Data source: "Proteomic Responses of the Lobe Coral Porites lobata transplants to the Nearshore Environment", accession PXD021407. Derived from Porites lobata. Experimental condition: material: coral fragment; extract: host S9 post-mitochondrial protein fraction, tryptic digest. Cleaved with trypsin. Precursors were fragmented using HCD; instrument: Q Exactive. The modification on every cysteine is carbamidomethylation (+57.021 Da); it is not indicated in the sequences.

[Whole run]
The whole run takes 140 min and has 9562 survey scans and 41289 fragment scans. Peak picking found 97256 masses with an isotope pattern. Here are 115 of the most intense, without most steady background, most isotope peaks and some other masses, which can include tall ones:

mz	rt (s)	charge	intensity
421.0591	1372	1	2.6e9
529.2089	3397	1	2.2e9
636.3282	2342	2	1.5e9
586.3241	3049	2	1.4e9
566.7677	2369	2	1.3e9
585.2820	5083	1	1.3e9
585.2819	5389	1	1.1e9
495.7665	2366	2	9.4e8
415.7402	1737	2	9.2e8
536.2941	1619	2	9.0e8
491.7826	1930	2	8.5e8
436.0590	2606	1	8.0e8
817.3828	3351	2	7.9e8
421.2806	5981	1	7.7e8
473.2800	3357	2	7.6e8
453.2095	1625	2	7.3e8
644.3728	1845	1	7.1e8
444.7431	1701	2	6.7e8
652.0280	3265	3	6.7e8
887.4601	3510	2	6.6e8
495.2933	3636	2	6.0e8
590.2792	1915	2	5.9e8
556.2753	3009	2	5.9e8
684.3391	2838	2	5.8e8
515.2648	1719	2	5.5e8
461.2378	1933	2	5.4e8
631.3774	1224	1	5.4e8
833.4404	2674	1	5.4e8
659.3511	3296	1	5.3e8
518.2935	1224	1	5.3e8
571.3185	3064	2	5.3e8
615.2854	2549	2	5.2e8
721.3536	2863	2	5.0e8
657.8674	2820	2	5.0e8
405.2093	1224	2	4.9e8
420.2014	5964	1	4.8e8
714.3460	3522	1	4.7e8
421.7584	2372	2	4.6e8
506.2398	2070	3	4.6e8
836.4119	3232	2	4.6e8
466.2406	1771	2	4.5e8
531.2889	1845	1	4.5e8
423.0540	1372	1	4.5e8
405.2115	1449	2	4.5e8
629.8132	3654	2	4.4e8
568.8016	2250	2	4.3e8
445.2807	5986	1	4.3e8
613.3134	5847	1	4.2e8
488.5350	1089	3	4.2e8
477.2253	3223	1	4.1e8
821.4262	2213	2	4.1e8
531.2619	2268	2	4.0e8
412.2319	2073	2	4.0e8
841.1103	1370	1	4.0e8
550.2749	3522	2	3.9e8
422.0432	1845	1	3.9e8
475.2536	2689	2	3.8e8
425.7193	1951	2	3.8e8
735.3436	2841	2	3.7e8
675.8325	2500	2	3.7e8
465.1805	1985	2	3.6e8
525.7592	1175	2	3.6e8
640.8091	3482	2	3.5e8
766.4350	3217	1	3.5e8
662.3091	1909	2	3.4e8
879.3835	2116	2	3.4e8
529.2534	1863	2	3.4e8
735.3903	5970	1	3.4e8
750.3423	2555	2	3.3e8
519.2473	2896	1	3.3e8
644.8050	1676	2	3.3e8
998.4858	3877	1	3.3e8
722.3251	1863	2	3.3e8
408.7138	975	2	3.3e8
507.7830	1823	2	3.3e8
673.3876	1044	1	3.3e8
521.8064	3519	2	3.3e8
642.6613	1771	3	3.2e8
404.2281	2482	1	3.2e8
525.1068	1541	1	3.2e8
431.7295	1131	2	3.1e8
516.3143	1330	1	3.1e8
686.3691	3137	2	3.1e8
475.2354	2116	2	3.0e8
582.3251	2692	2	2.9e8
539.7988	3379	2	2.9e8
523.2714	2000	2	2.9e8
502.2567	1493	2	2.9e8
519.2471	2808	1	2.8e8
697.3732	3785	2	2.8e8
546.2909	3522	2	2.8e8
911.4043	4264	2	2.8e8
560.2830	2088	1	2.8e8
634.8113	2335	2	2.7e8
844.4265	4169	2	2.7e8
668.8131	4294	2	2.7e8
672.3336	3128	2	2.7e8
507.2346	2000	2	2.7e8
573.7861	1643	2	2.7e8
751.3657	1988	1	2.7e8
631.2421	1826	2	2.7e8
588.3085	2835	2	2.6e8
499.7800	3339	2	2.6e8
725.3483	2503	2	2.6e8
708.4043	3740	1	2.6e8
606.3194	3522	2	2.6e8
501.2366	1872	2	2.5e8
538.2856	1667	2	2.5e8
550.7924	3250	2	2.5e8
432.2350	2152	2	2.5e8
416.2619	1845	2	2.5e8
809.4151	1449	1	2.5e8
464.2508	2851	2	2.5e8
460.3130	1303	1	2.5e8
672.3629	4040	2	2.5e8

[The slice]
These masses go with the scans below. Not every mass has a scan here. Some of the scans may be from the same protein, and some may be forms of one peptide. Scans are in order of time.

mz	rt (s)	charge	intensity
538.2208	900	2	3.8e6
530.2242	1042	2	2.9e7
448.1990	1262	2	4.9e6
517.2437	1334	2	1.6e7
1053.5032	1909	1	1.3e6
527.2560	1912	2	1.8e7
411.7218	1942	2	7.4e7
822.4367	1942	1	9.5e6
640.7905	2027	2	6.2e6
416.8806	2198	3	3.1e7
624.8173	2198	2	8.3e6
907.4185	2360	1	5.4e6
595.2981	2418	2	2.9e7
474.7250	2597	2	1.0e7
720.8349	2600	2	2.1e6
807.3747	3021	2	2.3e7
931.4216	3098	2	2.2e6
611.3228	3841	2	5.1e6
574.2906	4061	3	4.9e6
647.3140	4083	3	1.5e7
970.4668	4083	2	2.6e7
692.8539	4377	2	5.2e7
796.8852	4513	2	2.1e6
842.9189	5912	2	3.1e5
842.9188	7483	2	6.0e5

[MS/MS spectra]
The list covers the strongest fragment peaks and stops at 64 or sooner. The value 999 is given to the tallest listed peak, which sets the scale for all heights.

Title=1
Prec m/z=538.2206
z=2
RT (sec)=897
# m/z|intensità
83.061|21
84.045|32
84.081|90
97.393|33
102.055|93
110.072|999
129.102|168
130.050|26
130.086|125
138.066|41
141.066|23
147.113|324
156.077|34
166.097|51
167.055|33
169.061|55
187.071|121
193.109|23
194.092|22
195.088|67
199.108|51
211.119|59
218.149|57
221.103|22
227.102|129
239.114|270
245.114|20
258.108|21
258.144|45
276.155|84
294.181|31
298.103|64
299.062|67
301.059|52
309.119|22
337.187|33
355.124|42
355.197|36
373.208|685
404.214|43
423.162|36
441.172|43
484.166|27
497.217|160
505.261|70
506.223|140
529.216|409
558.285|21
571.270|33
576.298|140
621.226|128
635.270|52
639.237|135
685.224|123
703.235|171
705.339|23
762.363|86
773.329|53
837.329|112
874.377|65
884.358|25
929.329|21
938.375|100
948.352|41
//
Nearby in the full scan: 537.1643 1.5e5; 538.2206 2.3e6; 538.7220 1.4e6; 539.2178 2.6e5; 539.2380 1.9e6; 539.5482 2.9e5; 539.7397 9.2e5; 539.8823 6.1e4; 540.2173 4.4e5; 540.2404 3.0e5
Putative IDs:
#1 HTSDM(+15.99)DPEK (0.99)
From: Arginine kinase (PLOB_00011078, A0ABN8QZ33)
Ion assignments:
* 84.045 = imm E-H2O
* 84.081 = imm K-NH3
* 102.055 = imm E
* 110.072 = imm H
* 129.102 = y1-H2O
* 130.086 = y1-NH3
* 147.113 = y1
* 199.108 = int(PE-CO)
* 211.119 = a2
* 221.103 = b2-H2O
* 227.102 = int(PE)
* 239.114 = b2
* 258.144 = y2-H2O
* 276.155 = y2
* 355.197 = y3-H2O
* 373.208 = y3
* 423.162 = b4-H2O
* 441.172 = b4
* 506.223 = prec-CH4SO^2
* 529.216 = prec-H2O^2
* 571.270 = y5-CH4SO
* 635.270 = y5
* 639.237 = b6-CH4SO
* 685.224 = b6-H2O
* 703.235 = b6
* 773.329 = y7-CH4SO
* 837.329 = y7
* 874.377 = y8-CH4SO
* 929.329 = b8
* 938.375 = y8

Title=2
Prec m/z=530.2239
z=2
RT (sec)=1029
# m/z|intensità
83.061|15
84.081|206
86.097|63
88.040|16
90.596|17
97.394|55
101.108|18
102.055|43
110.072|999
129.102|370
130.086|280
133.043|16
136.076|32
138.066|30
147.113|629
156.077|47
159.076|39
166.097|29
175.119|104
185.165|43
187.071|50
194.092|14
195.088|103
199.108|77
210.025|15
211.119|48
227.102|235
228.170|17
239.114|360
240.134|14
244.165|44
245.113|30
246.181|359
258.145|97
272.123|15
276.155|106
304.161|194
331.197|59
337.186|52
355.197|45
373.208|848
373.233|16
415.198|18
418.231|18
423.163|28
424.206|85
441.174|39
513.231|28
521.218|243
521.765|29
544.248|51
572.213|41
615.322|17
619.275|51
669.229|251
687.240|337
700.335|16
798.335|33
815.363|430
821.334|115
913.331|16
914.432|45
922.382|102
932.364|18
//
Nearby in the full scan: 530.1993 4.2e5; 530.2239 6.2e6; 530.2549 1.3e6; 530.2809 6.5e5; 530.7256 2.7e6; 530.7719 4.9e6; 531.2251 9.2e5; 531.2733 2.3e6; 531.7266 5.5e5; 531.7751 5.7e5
Relative to scan 1, the neutral mass is about 15.99 Da lighter. Recurring here: that scan's b2, b4, y1, y2 and y3. Moved by the same mass: that scan's b6 to 687.240, b8 to 913.331, y5 to 619.275, y7 to 821.334, y8 to 922.382.
Putative IDs:
#1 HTSDMDPEK (0.99)
From: Arginine kinase (PLOB_00011078, A0ABN8QZ33)
Ion assignments:
* 84.081 = imm K-NH3
* 88.040 = imm D
* 101.108 = imm K
* 102.055 = imm E
* 110.072 = imm H
* 129.102 = y1-H2O
* 130.086 = y1-NH3
* 147.113 = y1
* 199.108 = int(PE-CO)
* 211.119 = a2
* 227.102 = int(PE)
* 239.114 = b2
* 258.145 = y2-H2O
* 276.155 = y2
* 355.197 = y3-H2O
* 373.208 = y3
* 423.163 = b4-H2O
* 441.174 = b4
* 521.218 = prec-H2O^2
* 572.213 = b5
* 619.275 = y5
* 669.229 = b6-H2O
* 687.240 = b6
* 821.334 = y7
* 913.331 = b8
* 922.382 = y8
Probably co-isolated: RDGSQVGDVK [z=2] - y2 246.181, y4 418.231, b5 544.248, b7 700.335, b8 815.363, b9 914.432

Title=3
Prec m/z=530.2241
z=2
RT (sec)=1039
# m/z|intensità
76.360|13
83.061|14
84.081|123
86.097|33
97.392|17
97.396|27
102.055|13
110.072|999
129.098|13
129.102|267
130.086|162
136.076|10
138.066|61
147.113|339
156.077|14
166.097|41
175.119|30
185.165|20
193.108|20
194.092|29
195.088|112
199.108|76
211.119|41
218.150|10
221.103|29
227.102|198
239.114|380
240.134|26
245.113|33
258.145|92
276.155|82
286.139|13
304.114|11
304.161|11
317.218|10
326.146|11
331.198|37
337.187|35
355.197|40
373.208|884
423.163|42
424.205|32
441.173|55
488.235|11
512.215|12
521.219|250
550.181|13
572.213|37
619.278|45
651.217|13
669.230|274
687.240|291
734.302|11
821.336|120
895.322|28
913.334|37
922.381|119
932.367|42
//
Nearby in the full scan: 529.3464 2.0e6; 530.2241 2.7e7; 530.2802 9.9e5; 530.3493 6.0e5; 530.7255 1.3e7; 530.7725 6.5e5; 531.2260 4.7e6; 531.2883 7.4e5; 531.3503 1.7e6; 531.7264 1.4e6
The same precursor as scan 2 and at about the same time. The peaks in common include scan 2's b6, b8, y1, y2, y3, y5, y7 and y8.
Putative IDs:
#1 HTSDMDPEK (0.99)
From: Arginine kinase (PLOB_00011078, A0ABN8QZ33)
Ion assignments:
* 84.081 = imm K-NH3
* 102.055 = imm E
* 110.072 = imm H
* 129.102 = y1-H2O
* 130.086 = y1-NH3
* 147.113 = y1
* 199.108 = int(PE-CO)
* 211.119 = a2
* 221.103 = b2-H2O
* 227.102 = int(PE)
* 239.114 = b2
* 258.145 = y2-H2O
* 276.155 = y2
* 304.114 = int(TSD)
* 326.146 = b3
* 355.197 = y3-H2O
* 373.208 = y3
* 423.163 = b4-H2O
* 441.173 = b4
* 488.235 = y4
* 521.219 = prec-H2O^2
* 572.213 = b5
* 619.278 = y5
* 669.230 = b6-H2O
* 687.240 = b6
* 734.302 = y6
* 821.336 = y7
* 895.322 = b8-H2O
* 913.334 = b8
* 922.381 = y8

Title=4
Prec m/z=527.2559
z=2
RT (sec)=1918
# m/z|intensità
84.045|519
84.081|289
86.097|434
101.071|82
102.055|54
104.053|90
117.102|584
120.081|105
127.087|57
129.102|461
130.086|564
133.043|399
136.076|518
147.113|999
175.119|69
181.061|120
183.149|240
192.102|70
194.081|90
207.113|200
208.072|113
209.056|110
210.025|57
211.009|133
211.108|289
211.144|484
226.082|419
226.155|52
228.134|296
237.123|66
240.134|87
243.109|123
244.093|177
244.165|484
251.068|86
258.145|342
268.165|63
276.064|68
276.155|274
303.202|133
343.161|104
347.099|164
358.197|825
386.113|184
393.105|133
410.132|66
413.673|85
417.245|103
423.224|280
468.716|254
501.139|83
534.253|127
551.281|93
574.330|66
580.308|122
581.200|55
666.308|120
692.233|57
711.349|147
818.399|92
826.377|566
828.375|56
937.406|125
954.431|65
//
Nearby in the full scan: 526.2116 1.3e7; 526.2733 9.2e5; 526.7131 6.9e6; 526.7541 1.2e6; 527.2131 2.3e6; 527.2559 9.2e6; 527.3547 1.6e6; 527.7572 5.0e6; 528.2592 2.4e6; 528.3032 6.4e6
Putative IDs:
#1 VQDMYNGVK (0.99)
From: Arginine kinase (PLOB_00011078, A0ABN8QZ33)
Ion assignments:
* 84.045 = imm Q-NH3
* 84.081 = imm K-NH3
* 101.071 = imm Q
* 104.053 = imm M
* 129.102 = y1-H2O
* 130.086 = y1-NH3
* 136.076 = imm Y
* 147.113 = y1
* 211.108 = b2-NH3
* 228.134 = b2
* 303.202 = y3
* 343.161 = b3
* 417.245 = y4
* 468.716 = y8-H2O^2
* 580.308 = y5
* 711.349 = y6
* 826.377 = y7
* 937.406 = y8-NH3
* 954.431 = y8

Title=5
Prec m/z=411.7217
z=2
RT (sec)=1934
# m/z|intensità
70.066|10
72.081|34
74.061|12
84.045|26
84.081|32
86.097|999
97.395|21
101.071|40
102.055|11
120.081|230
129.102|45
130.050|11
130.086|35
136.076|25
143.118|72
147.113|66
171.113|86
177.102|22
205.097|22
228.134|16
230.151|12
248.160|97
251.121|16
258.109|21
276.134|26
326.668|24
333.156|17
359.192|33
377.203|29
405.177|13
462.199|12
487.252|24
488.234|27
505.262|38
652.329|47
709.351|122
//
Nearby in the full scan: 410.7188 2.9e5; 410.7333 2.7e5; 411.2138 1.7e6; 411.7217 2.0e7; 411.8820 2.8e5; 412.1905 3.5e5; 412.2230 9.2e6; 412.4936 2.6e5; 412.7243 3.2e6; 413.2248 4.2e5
Putative IDs:
#1 LGFQETK (0.99)
From: Arginine kinase (PLOB_00011078, A0ABN8QZ33)
Ion assignments:
* 74.061 = imm T
* 84.045 = imm E-H2O
* 84.081 = imm K-NH3
* 86.097 = imm L/I
* 101.071 = imm Q
* 102.055 = imm E
* 120.081 = imm F
* 129.102 = y1-H2O
* 130.086 = y1-NH3
* 143.118 = a2
* 147.113 = y1
* 171.113 = b2
* 177.102 = int(GF-CO)
* 205.097 = int(GF)
* 230.151 = y2-H2O
* 248.160 = y2
* 258.109 = int(QE)
* 276.134 = int(FQ)
* 326.668 = y5^2
* 333.156 = int(GFQ)
* 359.192 = y3-H2O
* 377.203 = y3
* 405.177 = int(FQE)
* 462.199 = int(GFQE)
* 487.252 = y4-H2O
* 488.234 = y4-NH3
* 505.262 = y4
* 652.329 = y5
* 709.351 = y6

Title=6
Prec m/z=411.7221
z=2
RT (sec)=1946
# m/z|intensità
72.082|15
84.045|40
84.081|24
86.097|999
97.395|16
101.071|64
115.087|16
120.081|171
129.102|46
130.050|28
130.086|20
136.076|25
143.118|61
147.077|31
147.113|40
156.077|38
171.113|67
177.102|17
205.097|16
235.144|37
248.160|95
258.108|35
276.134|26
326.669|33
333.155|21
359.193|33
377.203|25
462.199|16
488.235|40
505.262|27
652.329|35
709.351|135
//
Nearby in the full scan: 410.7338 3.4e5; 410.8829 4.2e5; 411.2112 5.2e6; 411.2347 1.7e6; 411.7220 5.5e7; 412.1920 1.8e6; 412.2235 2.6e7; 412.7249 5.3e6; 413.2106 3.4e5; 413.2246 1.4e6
Same precursor as scan 5 and at about the same time. Shared peaks include that scan's b2, y1, y2, y3, y4, y5, y5^2 and y6.
Putative IDs:
#1 LGFQETK (0.99)
From: Arginine kinase (PLOB_00011078, A0ABN8QZ33)
Ion assignments:
* 84.045 = imm E-H2O
* 84.081 = imm K-NH3
* 86.097 = imm L/I
* 101.071 = imm Q
* 120.081 = imm F
* 129.102 = y1-H2O
* 130.086 = y1-NH3
* 143.118 = a2
* 147.113 = y1
* 171.113 = b2
* 177.102 = int(GF-CO)
* 205.097 = int(GF)
* 248.160 = y2
* 258.108 = int(QE)
* 276.134 = int(FQ)
* 326.669 = y5^2
* 333.155 = int(GFQ)
* 359.193 = y3-H2O
* 377.203 = y3
* 462.199 = int(GFQE)
* 488.235 = y4-NH3
* 505.262 = y4
* 652.329 = y5
* 709.351 = y6

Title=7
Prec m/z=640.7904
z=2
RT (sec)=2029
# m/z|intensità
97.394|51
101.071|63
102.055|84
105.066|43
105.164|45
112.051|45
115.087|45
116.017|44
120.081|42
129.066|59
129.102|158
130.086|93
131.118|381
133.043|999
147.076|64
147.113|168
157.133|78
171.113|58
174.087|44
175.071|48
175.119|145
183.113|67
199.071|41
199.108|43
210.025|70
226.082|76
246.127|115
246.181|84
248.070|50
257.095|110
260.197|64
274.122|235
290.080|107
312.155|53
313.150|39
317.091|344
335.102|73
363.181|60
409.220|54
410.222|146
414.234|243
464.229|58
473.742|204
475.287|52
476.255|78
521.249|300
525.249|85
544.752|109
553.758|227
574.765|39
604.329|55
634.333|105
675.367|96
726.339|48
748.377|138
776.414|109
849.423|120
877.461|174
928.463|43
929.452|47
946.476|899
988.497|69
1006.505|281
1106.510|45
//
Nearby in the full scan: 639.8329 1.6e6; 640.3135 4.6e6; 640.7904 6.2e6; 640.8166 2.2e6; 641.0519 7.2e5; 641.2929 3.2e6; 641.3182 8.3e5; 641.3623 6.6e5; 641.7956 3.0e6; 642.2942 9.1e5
Putative IDs:
#1 SSCPTNLGTGMR (0.99)
From: Arginine kinase (PLOB_00011078, A0ABN8QZ33)
Ion assignments:
* 133.043 = imm C(cam)
* 147.076 = a2
* 175.071 = b2
* 175.119 = y1
* 313.150 = int(PTN)
* 317.091 = b3-H2O
* 335.102 = b3
* 363.181 = y3
* 464.229 = y4
* 473.742 = y9^2
* 521.249 = y5
* 544.752 = y10-H2O^2
* 553.758 = y10^2
* 634.333 = y6
* 748.377 = y7
* 849.423 = y8
* 928.463 = y9-H2O
* 929.452 = y9-NH3
* 946.476 = y9
* 1106.510 = y10

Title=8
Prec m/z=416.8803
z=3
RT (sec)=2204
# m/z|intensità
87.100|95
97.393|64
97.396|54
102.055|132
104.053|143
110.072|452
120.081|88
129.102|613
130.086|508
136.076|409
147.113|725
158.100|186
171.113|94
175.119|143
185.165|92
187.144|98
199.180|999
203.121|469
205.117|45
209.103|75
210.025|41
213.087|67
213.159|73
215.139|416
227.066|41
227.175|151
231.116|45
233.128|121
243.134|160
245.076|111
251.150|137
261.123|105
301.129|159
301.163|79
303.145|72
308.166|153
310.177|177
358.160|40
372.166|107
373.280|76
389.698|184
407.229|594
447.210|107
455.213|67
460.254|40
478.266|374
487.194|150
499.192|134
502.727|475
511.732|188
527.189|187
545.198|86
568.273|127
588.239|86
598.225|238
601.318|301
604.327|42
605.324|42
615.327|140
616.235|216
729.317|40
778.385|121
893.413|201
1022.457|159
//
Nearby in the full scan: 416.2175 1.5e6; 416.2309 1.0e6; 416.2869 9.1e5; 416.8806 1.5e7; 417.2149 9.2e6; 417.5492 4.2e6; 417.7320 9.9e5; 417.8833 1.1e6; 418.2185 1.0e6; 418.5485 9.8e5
Putative IDs:
#1 IIEDYHAPYK (0.99)
From: Arginine kinase (PLOB_00011078, A0ABN8QZ33)
Ion assignments:
* 102.055 = imm E
* 110.072 = imm H
* 129.102 = y1-H2O
* 130.086 = y1-NH3
* 136.076 = imm Y
* 147.113 = y1
* 199.180 = a2
* 209.103 = int(HA)
* 215.139 = int(IE-CO)
* 227.066 = int(ED-H2O)
* 227.175 = b2
* 233.128 = int(PY-CO)
* 243.134 = int(IE)
* 245.076 = int(ED)
* 261.123 = int(PY)
* 301.129 = int(YH)
* 308.166 = y5^2
* 310.177 = y2
* 358.160 = int(IED)
* 372.166 = int(YHA)
* 389.698 = y6^2
* 407.229 = y3
* 447.210 = y7^2
* 460.254 = y4-H2O
* 478.266 = y4
* 487.194 = int(DYHA)
* 502.727 = y8-H2O^2
* 511.732 = y8^2
* 545.198 = int(EDYH)
* 568.273 = y9^2
* 615.327 = y5
* 778.385 = y6
* 893.413 = y7
* 1022.457 = y8

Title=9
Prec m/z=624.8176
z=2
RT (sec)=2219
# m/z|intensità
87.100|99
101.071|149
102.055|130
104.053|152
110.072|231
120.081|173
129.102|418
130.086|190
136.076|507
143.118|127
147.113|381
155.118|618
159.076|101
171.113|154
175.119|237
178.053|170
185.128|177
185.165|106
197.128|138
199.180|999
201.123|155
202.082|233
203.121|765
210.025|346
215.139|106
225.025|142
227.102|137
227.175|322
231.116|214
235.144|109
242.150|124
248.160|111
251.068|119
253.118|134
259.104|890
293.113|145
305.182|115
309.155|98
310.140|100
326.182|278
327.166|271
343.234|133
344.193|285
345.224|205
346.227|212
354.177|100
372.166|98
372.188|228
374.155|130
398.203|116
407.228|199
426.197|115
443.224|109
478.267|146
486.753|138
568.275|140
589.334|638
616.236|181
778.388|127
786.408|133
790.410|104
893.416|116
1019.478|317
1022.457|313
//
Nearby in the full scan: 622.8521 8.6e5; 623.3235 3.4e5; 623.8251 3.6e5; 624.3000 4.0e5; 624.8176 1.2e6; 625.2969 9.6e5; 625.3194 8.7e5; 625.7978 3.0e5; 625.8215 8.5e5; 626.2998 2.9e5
The same neutral mass as scan 8, in a different charge state and at about the same time. The peaks in common include scan 8's b2, y1, y3, y4, y6, y7, y8 and y9^2.
Putative IDs:
#1 IIEDYHAPYK (0.99)
From: Arginine kinase (PLOB_00011078, A0ABN8QZ33)
Ion assignments:
* 102.055 = imm E
* 110.072 = imm H
* 129.102 = y1-H2O
* 130.086 = y1-NH3
* 136.076 = imm Y
* 147.113 = y1
* 199.180 = a2
* 227.175 = b2
* 372.166 = int(YHA)
* 407.228 = y3
* 478.267 = y4
* 568.275 = y9^2
* 778.388 = y6
* 893.416 = y7
* 1022.457 = y8

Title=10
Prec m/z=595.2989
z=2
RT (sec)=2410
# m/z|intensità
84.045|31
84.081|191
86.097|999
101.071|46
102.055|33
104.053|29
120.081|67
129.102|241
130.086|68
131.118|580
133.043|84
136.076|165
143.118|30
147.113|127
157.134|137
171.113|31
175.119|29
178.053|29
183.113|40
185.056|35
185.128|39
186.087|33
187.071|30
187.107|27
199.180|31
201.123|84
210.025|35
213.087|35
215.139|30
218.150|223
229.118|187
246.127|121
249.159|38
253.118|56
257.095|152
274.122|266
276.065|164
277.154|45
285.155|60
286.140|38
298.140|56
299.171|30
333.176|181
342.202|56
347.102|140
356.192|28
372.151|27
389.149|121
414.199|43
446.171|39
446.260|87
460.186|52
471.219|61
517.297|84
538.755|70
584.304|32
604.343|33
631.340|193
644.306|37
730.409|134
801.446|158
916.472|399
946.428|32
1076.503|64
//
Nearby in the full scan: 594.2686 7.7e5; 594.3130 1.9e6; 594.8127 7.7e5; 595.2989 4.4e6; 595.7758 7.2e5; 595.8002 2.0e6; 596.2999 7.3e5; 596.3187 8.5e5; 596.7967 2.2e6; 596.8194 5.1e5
Putative IDs:
#1 LCDAVNAIDAK (0.99)
From: Arginine kinase (PLOB_00011078, A0ABN8QZ33)
Ion assignments:
* 84.081 = imm K-NH3
* 86.097 = imm L/I
* 129.102 = y1-H2O
* 130.086 = y1-NH3
* 133.043 = imm C(cam)
* 143.118 = int(AV-CO)
* 147.113 = y1
* 157.134 = int(AI-CO)
* 171.113 = int(AV)
* 185.128 = int(AI)
* 186.087 = int(NA)
* 187.071 = int(DA)
* 201.123 = y2-NH3
* 218.150 = y2
* 229.118 = int(ID)
* 246.127 = a2
* 274.122 = b2
* 276.065 = int(CD)
* 285.155 = int(AVN)
* 286.140 = int(DAV)
* 299.171 = int(NAI)
* 333.176 = y3
* 347.102 = int(CDA)
* 356.192 = int(AVNA)
* 389.149 = b3
* 414.199 = int(NAID)
* 446.171 = int(CDAV)
* 446.260 = y4
* 460.186 = b4
* 517.297 = y5
* 538.755 = y10^2
* 631.340 = y6
* 730.409 = y7
* 801.446 = y8
* 916.472 = y9
* 1076.503 = y10

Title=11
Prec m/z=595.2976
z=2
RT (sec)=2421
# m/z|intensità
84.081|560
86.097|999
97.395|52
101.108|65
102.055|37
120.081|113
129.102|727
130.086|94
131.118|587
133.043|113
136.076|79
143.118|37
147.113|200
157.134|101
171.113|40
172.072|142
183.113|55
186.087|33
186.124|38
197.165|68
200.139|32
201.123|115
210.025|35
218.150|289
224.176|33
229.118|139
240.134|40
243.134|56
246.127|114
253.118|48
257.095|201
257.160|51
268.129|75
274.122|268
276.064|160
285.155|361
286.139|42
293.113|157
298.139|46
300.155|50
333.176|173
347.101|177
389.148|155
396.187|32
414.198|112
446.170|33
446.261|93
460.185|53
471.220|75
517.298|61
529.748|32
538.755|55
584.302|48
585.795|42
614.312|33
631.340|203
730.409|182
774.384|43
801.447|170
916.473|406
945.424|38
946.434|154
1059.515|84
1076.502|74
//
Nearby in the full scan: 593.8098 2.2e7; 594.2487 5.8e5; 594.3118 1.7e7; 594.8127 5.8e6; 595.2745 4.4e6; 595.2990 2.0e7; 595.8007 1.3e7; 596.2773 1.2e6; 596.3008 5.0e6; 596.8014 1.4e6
The same precursor as scan 10 and at about the same time. Recurring here: scan 10's y4, y5, y6, y7, y8, y9, y10 and y10^2.
Putative IDs:
#1 LCDAVNAIDAK (0.99)
From: Arginine kinase (PLOB_00011078, A0ABN8QZ33)
Ion assignments:
* 84.081 = imm K-NH3
* 86.097 = imm L/I
* 101.108 = imm K
* 129.102 = y1-H2O
* 130.086 = y1-NH3
* 133.043 = imm C(cam)
* 143.118 = int(AV-CO)
* 147.113 = y1
* 171.113 = int(AV)
* 186.087 = int(NA)
* 200.139 = y2-H2O
* 201.123 = y2-NH3
* 218.150 = y2
* 229.118 = int(ID)
* 246.127 = a2
* 274.122 = b2
* 276.064 = int(CD)
* 285.155 = int(AVN)
* 286.139 = int(DAV)
* 300.155 = int(AID)
* 333.176 = y3
* 347.101 = int(CDA)
* 389.148 = b3
* 414.198 = int(NAID)
* 446.170 = int(CDAV)
* 446.261 = y4
* 460.185 = b4
* 517.298 = y5
* 529.748 = y10-H2O^2
* 538.755 = y10^2
* 614.312 = y6-NH3
* 631.340 = y6
* 730.409 = y7
* 801.447 = y8
* 916.473 = y9
* 1076.502 = y10

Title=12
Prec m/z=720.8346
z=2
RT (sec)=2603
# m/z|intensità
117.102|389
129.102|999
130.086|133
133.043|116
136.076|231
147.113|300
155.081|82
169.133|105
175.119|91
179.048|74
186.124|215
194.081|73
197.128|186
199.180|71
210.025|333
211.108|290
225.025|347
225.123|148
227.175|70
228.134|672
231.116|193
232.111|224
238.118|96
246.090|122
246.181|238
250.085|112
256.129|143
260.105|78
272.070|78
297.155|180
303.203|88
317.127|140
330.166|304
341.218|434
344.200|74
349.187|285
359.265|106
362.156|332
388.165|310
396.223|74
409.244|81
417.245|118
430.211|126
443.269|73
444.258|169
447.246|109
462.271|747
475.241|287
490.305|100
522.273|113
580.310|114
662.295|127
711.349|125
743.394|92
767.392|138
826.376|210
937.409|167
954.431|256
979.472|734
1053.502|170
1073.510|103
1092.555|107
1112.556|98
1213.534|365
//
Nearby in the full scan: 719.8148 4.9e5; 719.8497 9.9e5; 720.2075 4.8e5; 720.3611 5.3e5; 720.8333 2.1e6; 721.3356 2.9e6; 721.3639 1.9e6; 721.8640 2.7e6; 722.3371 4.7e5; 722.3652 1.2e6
Against scan 4, this peptide measures about 387.16 Da heavier. Recurring here: scan 4's b2, y1, y3, y4, y5, y6, y7 and y8.
Putative IDs:
#1 VQCVQDMYNGVK (0.99)
From: Arginine kinase (PLOB_00011078, A0ABN8QZ33)
Ion assignments:
* 129.102 = y1-H2O
* 130.086 = y1-NH3
* 133.043 = imm C(cam)
* 136.076 = imm Y
* 147.113 = y1
* 211.108 = b2-NH3
* 228.134 = b2
* 246.181 = y2
* 303.203 = y3
* 388.165 = b3
* 417.245 = y4
* 580.310 = y5
* 662.295 = y11-H2O^2
* 711.349 = y6
* 826.376 = y7
* 937.409 = y8-NH3
* 954.431 = y8
* 1053.502 = y9
* 1213.534 = y10

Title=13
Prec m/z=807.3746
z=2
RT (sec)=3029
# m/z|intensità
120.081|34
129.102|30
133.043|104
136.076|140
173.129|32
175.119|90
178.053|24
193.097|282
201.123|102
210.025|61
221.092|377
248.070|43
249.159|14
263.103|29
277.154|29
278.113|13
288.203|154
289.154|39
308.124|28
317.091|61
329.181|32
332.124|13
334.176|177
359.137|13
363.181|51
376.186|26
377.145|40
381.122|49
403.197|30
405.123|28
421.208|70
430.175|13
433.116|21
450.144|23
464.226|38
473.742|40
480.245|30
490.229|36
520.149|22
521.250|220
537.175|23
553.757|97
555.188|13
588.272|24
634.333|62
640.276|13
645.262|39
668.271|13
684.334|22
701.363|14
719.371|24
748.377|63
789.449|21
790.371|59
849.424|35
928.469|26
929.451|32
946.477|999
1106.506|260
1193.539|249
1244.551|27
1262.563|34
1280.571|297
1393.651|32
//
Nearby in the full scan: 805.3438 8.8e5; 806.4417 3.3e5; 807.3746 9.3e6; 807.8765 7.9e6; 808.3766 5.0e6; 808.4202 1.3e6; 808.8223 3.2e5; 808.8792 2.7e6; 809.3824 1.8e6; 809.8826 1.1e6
Against scan 7, this peptide measures about 333.17 Da heavier. The peaks in common include that scan's y5, y6, y7, y8, y9, y9^2, y10 and y10^2. Shifted by that mass: that scan's b3 to 668.271 (b6 here).
Putative IDs:
#1 GYLSSCPTNLGTGMR (0.99)
From: Arginine kinase (PLOB_00011078, A0ABN8QZ33)
Ion assignments:
* 133.043 = imm C(cam)
* 136.076 = imm Y
* 173.129 = int(LS-CO)
* 175.119 = y1
* 193.097 = a2
* 201.123 = int(LS)
* 221.092 = b2
* 248.070 = int(SC)
* 249.159 = int(YL-CO)
* 277.154 = int(YL)
* 329.181 = int(TNL)
* 334.176 = b3
* 359.137 = int(CPT)
* 363.181 = y3
* 403.197 = b4-H2O
* 421.208 = b4
* 464.226 = y4
* 473.742 = y9^2
* 490.229 = b5-H2O
* 521.250 = y5
* 553.757 = y10^2
* 588.272 = y11-H2O^2
* 634.333 = y6
* 640.276 = a6
* 668.271 = b6
* 748.377 = y7
* 849.424 = y8
* 928.469 = y9-H2O
* 929.451 = y9-NH3
* 946.477 = y9
* 1106.506 = y10
* 1193.539 = y11
* 1262.563 = y12-H2O
* 1280.571 = y12
* 1393.651 = y13

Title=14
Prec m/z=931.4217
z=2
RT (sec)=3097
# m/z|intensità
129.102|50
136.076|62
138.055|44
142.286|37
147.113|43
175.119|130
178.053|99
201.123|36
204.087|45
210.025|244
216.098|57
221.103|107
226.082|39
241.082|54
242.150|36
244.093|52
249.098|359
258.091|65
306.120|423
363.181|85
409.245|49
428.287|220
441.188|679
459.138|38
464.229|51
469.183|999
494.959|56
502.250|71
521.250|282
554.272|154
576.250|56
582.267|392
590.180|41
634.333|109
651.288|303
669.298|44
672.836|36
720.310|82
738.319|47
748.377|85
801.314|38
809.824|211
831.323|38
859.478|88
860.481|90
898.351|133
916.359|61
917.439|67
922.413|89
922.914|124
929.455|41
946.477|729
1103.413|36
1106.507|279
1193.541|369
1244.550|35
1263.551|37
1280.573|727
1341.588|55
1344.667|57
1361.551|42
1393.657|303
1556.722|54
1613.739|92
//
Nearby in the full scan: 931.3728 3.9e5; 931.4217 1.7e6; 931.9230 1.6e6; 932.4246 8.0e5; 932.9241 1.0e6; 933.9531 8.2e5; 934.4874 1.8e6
Compared with scan 13, the neutral mass is about 248.09 Da heavier. Shared peaks include scan 13's y5, y6, y7, y9, y10, y11, y12 and y13. Moved by the same mass: scan 13's b2 to 469.183 (b4 here), b3 to 582.267 (b5 here), b4 to 669.298 (b6 here), b6 to 916.359 (b8 here).
Putative IDs:
#1 (-17.03)-QHGYLSSCPTNLGTGMR (0.99)
From: Arginine kinase (PLOB_00011078, A0ABN8QZ33)
Ion assignments:
* 136.076 = imm Y
* 175.119 = y1
* 201.123 = int(LS)
* 216.098 = int(TN)
* 221.103 = a2
* 249.098 = b2
* 258.091 = int(CP)
* 306.120 = b3
* 363.181 = y3
* 441.188 = a4
* 464.229 = y4
* 469.183 = b4
* 521.250 = y5
* 554.272 = a5
* 582.267 = b5
* 634.333 = y6
* 651.288 = b6-H2O
* 669.298 = b6
* 738.319 = b7-H2O
* 748.377 = y7
* 898.351 = b8-H2O
* 916.359 = b8
* 922.413 = prec-H2O^2
* 922.914 = prec-NH3^2
* 929.455 = y9-NH3
* 946.477 = y9
* 1106.507 = y10
* 1193.541 = y11
* 1263.551 = y12-NH3
* 1280.573 = y12
* 1341.588 = b12
* 1393.657 = y13
* 1556.722 = y14
* 1613.739 = y15

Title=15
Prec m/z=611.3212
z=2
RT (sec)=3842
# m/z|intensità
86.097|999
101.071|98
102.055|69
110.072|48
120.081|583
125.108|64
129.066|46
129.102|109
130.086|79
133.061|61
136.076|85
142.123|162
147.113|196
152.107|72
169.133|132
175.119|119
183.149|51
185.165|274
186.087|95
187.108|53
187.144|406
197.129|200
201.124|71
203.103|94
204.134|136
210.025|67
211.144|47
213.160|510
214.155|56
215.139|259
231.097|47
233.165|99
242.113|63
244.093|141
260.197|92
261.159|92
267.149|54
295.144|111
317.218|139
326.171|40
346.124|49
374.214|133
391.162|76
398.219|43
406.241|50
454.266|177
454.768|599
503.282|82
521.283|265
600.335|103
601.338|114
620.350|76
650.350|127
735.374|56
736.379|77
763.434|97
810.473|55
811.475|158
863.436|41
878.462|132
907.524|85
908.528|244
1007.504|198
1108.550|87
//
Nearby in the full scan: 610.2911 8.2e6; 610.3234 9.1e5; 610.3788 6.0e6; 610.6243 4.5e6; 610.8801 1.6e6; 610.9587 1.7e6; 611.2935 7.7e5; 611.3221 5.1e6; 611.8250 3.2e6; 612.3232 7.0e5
Putative IDs:
#1 LTEDLFNELK (0.99)
From: Arginine kinase (PLOB_00011078, A0ABN8QZ33)
Ion assignments:
* 86.097 = imm L/I
* 102.055 = imm E
* 120.081 = imm F
* 129.102 = y1-H2O
* 130.086 = y1-NH3
* 147.113 = y1
* 187.144 = a2
* 197.129 = b2-H2O
* 215.139 = b2
* 260.197 = y2
* 326.171 = b3-H2O
* 346.124 = int(TED)
* 391.162 = int(FNE)
* 503.282 = y4
* 650.350 = y5
* 763.434 = y6
* 878.462 = y7
* 1007.504 = y8
* 1108.550 = y9

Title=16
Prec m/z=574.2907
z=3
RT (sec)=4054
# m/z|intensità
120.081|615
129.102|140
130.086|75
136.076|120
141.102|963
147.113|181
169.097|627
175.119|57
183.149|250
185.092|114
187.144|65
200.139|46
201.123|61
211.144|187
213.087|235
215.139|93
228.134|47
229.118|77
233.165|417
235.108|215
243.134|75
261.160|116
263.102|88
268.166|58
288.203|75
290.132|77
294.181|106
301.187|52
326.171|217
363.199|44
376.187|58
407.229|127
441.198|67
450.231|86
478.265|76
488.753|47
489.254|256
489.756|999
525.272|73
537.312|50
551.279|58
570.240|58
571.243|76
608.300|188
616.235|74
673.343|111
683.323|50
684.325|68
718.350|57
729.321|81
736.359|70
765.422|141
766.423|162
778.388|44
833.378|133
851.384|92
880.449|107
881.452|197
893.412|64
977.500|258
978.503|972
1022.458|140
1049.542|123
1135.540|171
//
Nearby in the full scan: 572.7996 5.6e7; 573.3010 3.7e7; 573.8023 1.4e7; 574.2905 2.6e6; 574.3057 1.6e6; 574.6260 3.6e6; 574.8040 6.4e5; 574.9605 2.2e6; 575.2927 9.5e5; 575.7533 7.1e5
Relative to scan 9, the neutral mass is about 472.23 Da heavier. Recurring here: that scan's y1, y3, y4, y6, y7 and y8.
Putative IDs:
#1 LFDPIIEDYHAPYK (0.99)
From: Arginine kinase (PLOB_00011078, A0ABN8QZ33)
Ion assignments:
* 120.081 = imm F
* 129.102 = y1-H2O
* 130.086 = y1-NH3
* 136.076 = imm Y
* 147.113 = y1
* 233.165 = a2
* 261.160 = b2
* 326.171 = int(DPI)
* 376.187 = b3
* 407.229 = y3
* 478.265 = y4
* 673.343 = y11^2
* 778.388 = y6
* 893.412 = y7
* 1022.458 = y8
* 1135.540 = y9

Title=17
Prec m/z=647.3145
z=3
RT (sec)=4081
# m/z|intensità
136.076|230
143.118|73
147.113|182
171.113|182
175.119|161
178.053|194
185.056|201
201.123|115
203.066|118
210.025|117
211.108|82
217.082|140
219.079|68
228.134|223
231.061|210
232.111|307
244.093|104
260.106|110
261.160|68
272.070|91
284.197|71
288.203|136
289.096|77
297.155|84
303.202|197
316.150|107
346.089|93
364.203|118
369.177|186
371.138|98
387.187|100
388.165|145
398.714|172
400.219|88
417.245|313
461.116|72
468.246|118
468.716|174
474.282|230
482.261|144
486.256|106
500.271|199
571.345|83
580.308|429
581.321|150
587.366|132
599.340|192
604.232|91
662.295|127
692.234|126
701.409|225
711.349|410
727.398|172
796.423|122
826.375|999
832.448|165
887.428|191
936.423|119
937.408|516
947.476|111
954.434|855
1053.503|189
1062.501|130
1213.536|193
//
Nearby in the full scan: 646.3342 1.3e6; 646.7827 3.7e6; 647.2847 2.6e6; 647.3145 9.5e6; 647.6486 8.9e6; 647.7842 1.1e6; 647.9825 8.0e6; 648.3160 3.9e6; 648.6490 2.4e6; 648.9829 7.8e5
Compared with scan 12, the neutral mass is about 499.27 Da heavier. Recurring here: that scan's y3, y4, y5, y6, y7, y8, y9 and y10. Shifted by that mass: scan 12's b2 to 727.398 (b7 here), b3 to 887.428 (b8 here).
Putative IDs:
#1 LGLSEVQCVQDMYNGVK (0.99)
From: Arginine kinase (PLOB_00011078, A0ABN8QZ33)
Ion assignments:
* 136.076 = imm Y
* 143.118 = a2
* 147.113 = y1
* 171.113 = b2
* 201.123 = int(LS)
* 217.082 = int(SE)
* 228.134 = int(VQ)
* 232.111 = int(CV-CO)
* 244.093 = int(QD)
* 260.106 = int(CV)
* 284.197 = b3
* 289.096 = int(QC)
* 303.202 = y3
* 316.150 = int(SEV)
* 387.187 = int(GLSE)
* 388.165 = int(VQC)
* 400.219 = y4-NH3
* 417.245 = y4
* 468.716 = y8-H2O^2
* 482.261 = b5-H2O
* 500.271 = b5
* 571.345 = a6
* 580.308 = y5
* 599.340 = b6
* 662.295 = y11-H2O^2
* 711.349 = y6
* 727.398 = b7
* 826.375 = y7
* 887.428 = b8
* 936.423 = y8-H2O
* 937.408 = y8-NH3
* 954.434 = y8
* 1053.503 = y9
* 1213.536 = y10
Probably co-isolated: DDDDMNLWIR [z=2] - y1 175.119, b2 231.061, y2 288.203, b3 346.089, b4 461.116, y3 474.282, y4 587.366, y5 701.409, y6 832.448, y7 947.476, y8 1062.501

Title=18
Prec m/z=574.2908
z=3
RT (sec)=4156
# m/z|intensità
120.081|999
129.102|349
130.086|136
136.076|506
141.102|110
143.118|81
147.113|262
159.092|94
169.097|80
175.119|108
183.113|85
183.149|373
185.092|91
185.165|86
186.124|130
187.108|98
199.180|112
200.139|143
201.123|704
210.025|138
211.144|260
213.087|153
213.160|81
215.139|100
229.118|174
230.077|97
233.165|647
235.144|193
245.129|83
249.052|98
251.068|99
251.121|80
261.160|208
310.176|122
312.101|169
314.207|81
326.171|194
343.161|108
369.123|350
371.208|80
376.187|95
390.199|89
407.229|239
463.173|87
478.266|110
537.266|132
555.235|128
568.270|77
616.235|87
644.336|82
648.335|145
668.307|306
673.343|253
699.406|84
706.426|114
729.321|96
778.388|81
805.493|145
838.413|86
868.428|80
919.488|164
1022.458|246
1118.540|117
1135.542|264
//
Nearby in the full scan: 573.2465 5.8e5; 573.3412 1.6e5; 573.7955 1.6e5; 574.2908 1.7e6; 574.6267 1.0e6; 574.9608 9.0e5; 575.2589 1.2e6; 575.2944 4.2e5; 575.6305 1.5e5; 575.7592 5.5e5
Same precursor as scan 16, but 2 min later. Recurring here: scan 16's b3, y1, y3, y4, y6, y8, y9 and y11^2.
Putative IDs:
#1 LFDPIIEDYHAPYK (0.99)
From: Arginine kinase (PLOB_00011078, A0ABN8QZ33)
Ion assignments:
* 120.081 = imm F
* 129.102 = y1-H2O
* 130.086 = y1-NH3
* 136.076 = imm Y
* 147.113 = y1
* 233.165 = a2
* 261.160 = b2
* 310.176 = y2
* 326.171 = int(DPI)
* 376.187 = b3
* 390.199 = y3-NH3
* 407.229 = y3
* 478.266 = y4
* 568.270 = y9^2
* 673.343 = y11^2
* 699.406 = b6
* 778.388 = y6
* 1022.458 = y8
* 1135.542 = y9

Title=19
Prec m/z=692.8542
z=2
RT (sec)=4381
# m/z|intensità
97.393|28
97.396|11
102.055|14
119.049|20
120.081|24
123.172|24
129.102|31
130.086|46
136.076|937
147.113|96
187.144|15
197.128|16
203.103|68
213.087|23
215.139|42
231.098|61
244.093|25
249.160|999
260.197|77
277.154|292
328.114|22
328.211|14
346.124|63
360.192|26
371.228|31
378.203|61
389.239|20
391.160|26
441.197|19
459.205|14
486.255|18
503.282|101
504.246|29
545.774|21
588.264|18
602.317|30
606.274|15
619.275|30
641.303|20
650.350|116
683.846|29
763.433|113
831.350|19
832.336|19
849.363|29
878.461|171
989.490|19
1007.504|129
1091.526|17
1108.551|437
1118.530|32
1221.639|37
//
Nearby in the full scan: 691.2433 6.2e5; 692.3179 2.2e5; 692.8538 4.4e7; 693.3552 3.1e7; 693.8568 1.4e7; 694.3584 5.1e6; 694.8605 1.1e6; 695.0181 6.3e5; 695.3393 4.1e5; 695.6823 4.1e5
Compared with scan 15, the neutral mass is about 163.07 Da heavier. Shared peaks include that scan's y1, y2, y4, y5, y6, y7, y8 and y9. Shifted by that mass: scan 15's b2 to 378.203 (b3 here).
Putative IDs:
#1 YLTEDLFNELK (0.99)
From: Arginine kinase (PLOB_00011078, A0ABN8QZ33)
Ion assignments:
* 102.055 = imm E
* 120.081 = imm F
* 129.102 = y1-H2O
* 130.086 = y1-NH3
* 136.076 = imm Y
* 147.113 = y1
* 187.144 = int(LT-CO)
* 197.128 = int(LT-H2O)
* 203.103 = int(TE-CO)
* 213.087 = int(TE-H2O)
* 215.139 = int(LT)
* 231.098 = int(TE)
* 244.093 = int(NE)
* 249.160 = a2
* 260.197 = y2
* 277.154 = b2
* 328.114 = int(TED-H2O)
* 346.124 = int(TED)
* 360.192 = b3-H2O
* 371.228 = y3-H2O
* 378.203 = b3
* 389.239 = y3
* 391.160 = int(FNE)
* 459.205 = int(LTED)
* 486.255 = y4-NH3
* 503.282 = y4
* 504.246 = int(LFNE)
* 545.774 = y9-H2O^2
* 602.317 = y10-H2O^2
* 650.350 = y5
* 683.846 = prec-H2O^2
* 763.433 = y6
* 878.461 = y7
* 989.490 = y8-H2O
* 1007.504 = y8
* 1091.526 = y9-NH3
* 1108.551 = y9
* 1221.639 = y10

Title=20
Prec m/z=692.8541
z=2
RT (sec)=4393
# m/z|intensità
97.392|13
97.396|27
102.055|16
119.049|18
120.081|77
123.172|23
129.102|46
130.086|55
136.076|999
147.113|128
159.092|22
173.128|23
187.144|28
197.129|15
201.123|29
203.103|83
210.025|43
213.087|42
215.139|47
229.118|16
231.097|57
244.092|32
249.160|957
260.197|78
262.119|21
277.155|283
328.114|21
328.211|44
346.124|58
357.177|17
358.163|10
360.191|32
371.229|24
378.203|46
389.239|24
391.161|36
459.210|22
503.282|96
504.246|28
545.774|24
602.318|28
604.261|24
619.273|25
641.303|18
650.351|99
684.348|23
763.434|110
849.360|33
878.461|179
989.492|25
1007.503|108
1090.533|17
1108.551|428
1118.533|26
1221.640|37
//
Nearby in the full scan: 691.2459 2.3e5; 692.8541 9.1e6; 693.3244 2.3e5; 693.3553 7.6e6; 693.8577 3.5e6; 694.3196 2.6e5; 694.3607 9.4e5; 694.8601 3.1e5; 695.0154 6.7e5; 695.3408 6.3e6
The same precursor as scan 19 and at about the same time. The peaks in common include scan 19's y3, y4, y5, y6, y7, y8, y9 and y10.
Putative IDs:
#1 YLTEDLFNELK (0.99)
From: Arginine kinase (PLOB_00011078, A0ABN8QZ33)
Ion assignments:
* 102.055 = imm E
* 120.081 = imm F
* 129.102 = y1-H2O
* 130.086 = y1-NH3
* 136.076 = imm Y
* 147.113 = y1
* 187.144 = int(LT-CO)
* 197.129 = int(LT-H2O)
* 201.123 = int(DL-CO)
* 203.103 = int(TE-CO)
* 213.087 = int(TE-H2O)
* 215.139 = int(LT)
* 229.118 = int(DL)
* 231.097 = int(TE)
* 244.092 = int(NE)
* 249.160 = a2
* 260.197 = y2
* 262.119 = int(FN)
* 277.155 = b2
* 328.114 = int(TED-H2O)
* 346.124 = int(TED)
* 357.177 = int(NEL)
* 358.163 = int(EDL)
* 360.191 = b3-H2O
* 371.229 = y3-H2O
* 378.203 = b3
* 389.239 = y3
* 391.161 = int(FNE)
* 459.210 = int(LTED)
* 503.282 = y4
* 504.246 = int(LFNE)
* 545.774 = y9-H2O^2
* 602.318 = y10-H2O^2
* 604.261 = b5-H2O
* 650.351 = y5
* 763.434 = y6
* 878.461 = y7
* 989.492 = y8-H2O
* 1007.503 = y8
* 1090.533 = y9-H2O
* 1108.551 = y9
* 1221.640 = y10

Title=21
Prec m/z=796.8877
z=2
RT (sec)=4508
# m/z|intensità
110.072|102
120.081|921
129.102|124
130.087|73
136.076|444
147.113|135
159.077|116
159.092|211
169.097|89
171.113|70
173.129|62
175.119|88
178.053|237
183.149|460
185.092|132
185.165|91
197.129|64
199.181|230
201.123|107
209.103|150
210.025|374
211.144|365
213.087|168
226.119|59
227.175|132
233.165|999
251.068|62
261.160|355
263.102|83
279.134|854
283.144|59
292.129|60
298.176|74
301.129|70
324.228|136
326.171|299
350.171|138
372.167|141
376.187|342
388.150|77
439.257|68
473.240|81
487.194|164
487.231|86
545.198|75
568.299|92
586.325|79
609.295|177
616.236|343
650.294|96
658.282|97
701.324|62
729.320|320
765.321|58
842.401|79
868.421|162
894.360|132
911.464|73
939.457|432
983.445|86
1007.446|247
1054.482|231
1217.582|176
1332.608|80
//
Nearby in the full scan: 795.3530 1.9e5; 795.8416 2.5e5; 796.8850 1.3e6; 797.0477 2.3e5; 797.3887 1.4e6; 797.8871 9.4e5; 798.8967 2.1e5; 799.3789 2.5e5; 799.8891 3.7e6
Against scan 16, the neutral mass is about 128.09 Da lighter. Shared peaks include scan 16's b2 and b3. Moved by the same mass: scan 16's y3 to 279.134 (y2 here), y4 to 350.171 (y3 here), y6 to 650.294 (y5 here), y7 to 765.321 (y6 here), y8 to 894.360 (y7 here).
Putative IDs:
#1 LFDPIIEDYHAPY (0.99)
From: Arginine kinase (PLOB_00011078, A0ABN8QZ33)
Ion assignments:
* 110.072 = imm H
* 120.081 = imm F
* 136.076 = imm Y
* 169.097 = int(AP)
* 183.149 = int(PI-CO)
* 185.092 = int(DP-CO)
* 199.181 = int(II-CO)
* 209.103 = int(HA)
* 211.144 = int(PI)
* 213.087 = int(DP)
* 227.175 = int(II)
* 233.165 = a2
* 261.160 = b2
* 263.102 = int(FD)
* 279.134 = y2
* 301.129 = int(YH)
* 324.228 = int(PII)
* 326.171 = int(DPI)
* 350.171 = y3
* 372.167 = int(YHA)
* 376.187 = b3
* 439.257 = int(DPII)
* 473.240 = b4
* 487.194 = int(DYHA)
* 487.231 = y4
* 545.198 = int(EDYH)
* 568.299 = int(PIIED)
* 586.325 = b5
* 609.295 = y10^2
* 650.294 = y5
* 765.321 = y6
* 894.360 = y7
* 1007.446 = y8
* 1217.582 = y10
* 1332.608 = y11

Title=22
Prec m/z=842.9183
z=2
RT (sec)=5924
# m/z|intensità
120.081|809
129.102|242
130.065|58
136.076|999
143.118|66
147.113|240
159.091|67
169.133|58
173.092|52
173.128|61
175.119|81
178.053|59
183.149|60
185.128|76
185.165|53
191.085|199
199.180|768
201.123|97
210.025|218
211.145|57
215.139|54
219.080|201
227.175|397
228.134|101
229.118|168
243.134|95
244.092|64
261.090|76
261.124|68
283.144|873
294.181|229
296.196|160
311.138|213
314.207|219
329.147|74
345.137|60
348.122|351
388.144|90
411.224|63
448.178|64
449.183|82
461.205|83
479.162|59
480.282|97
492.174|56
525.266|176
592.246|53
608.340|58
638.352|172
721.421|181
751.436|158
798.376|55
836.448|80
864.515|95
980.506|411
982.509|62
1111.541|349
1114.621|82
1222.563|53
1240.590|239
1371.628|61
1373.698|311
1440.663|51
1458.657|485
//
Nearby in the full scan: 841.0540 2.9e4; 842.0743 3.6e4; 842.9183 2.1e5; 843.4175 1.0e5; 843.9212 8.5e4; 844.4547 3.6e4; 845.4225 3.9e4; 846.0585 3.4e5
Putative IDs:
#1 IISMEMGSDIQSVFK (0.99)
From: Arginine kinase (PLOB_00011078, A0ABN8QZ33)
Ion assignments:
* 120.081 = imm F
* 129.102 = y1-H2O
* 147.113 = y1
* 173.128 = int(IS-CO)
* 191.085 = int(SM-CO)
* 199.180 = a2
* 201.123 = int(IS)
* 219.080 = int(SM)
* 227.175 = b2
* 229.118 = int(DI)
* 261.090 = int(ME)
* 294.181 = y2
* 296.196 = b3-H2O
* 314.207 = b3
* 348.122 = int(SME)
* 461.205 = int(ISME)
* 479.162 = int(SMEM)
* 480.282 = y4
* 608.340 = y5
* 721.421 = y6
* 836.448 = y7
* 980.506 = y9
* 1111.541 = y10
* 1240.590 = y11
* 1371.628 = y12
* 1458.657 = y13

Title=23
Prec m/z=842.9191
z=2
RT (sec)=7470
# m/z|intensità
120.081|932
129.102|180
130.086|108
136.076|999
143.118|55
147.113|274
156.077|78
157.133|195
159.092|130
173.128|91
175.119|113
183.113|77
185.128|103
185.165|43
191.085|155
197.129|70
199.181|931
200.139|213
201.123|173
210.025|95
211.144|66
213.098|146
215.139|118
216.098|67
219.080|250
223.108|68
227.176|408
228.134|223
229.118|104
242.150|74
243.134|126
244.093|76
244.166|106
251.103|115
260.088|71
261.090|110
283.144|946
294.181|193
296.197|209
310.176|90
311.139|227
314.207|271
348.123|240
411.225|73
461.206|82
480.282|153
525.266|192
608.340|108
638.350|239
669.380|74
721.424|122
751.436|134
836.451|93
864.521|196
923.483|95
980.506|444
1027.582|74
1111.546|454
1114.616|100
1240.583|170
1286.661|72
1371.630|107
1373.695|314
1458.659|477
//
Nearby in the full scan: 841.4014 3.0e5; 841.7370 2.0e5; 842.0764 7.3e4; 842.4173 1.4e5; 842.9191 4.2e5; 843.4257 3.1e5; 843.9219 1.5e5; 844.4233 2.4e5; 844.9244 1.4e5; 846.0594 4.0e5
The same precursor as scan 22, but 26 min later. Recurring here: scan 22's y5, y6, y7, y9, y10, y11, y12 and y13.
Putative IDs:
#1 IISMEMGSDIQSVFK (0.99)
From: Arginine kinase (PLOB_00011078, A0ABN8QZ33)
Ion assignments:
* 120.081 = imm F
* 129.102 = y1-H2O
* 130.086 = y1-NH3
* 147.113 = y1
* 173.128 = int(IS-CO)
* 183.113 = int(IS-H2O)
* 191.085 = int(SM-CO)
* 199.181 = a2
* 201.123 = int(IS)
* 216.098 = int(QS)
* 219.080 = int(SM)
* 227.176 = b2
* 229.118 = int(DI)
* 242.150 = int(IQ)
* 260.088 = int(GSD)
* 261.090 = int(ME)
* 294.181 = y2
* 296.197 = b3-H2O
* 314.207 = b3
* 348.123 = int(SME)
* 461.206 = int(ISME)
* 480.282 = y4
* 608.340 = y5
* 721.424 = y6
* 836.451 = y7
* 923.483 = y8
* 980.506 = y9
* 1111.546 = y10
* 1240.583 = y11
* 1371.630 = y12
* 1458.659 = y13

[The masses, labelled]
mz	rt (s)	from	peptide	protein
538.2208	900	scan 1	HTSDM(+15.99)DPEK	Arginine kinase (A0ABN8QZ33)
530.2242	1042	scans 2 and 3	HTSDMDPEK	Arginine kinase (A0ABN8QZ33)
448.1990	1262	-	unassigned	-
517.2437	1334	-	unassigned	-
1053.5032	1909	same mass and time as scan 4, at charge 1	VQDMYNGVK	Arginine kinase (A0ABN8QZ33)
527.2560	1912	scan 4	VQDMYNGVK	Arginine kinase (A0ABN8QZ33)
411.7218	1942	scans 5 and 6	LGFQETK	Arginine kinase (A0ABN8QZ33)
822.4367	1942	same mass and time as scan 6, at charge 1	LGFQETK	Arginine kinase (A0ABN8QZ33)
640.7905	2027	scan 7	SSCPTNLGTGMR	Arginine kinase (A0ABN8QZ33)
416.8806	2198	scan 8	IIEDYHAPYK	Arginine kinase (A0ABN8QZ33)
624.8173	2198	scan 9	IIEDYHAPYK	Arginine kinase (A0ABN8QZ33)
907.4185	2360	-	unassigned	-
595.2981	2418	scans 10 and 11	LCDAVNAIDAK	Arginine kinase (A0ABN8QZ33)
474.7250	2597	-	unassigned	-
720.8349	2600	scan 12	VQCVQDMYNGVK	Arginine kinase (A0ABN8QZ33)
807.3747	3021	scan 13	GYLSSCPTNLGTGMR	Arginine kinase (A0ABN8QZ33)
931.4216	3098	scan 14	(-17.03)-QHGYLSSCPTNLGTGMR	Arginine kinase (A0ABN8QZ33)
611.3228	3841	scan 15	LTEDLFNELK	Arginine kinase (A0ABN8QZ33)
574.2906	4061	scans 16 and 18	LFDPIIEDYHAPYK	Arginine kinase (A0ABN8QZ33)
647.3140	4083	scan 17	LGLSEVQCVQDMYNGVK	Arginine kinase (A0ABN8QZ33)
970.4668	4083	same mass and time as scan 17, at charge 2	LGLSEVQCVQDMYNGVK	Arginine kinase (A0ABN8QZ33)
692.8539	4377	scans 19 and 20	YLTEDLFNELK	Arginine kinase (A0ABN8QZ33)
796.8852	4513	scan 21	LFDPIIEDYHAPY	Arginine kinase (A0ABN8QZ33)
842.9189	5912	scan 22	IISMEMGSDIQSVFK	Arginine kinase (A0ABN8QZ33)
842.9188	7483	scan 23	IISMEMGSDIQSVFK	Arginine kinase (A0ABN8QZ33)

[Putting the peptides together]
- Scans 1, 2, 3, 4, 5, 6, 7, 8, 9, 10, 11, 12, 13, 14, 15, 16, 17, 18, 19, 20, 21, 22 and 23: 15 peptides of Arginine kinase (PLOB_00011078, A0ABN8QZ33). These scans cover residues 272-286, 288-322, 375-391, 424-434, 475-488 and 493-501 of its 757 residues.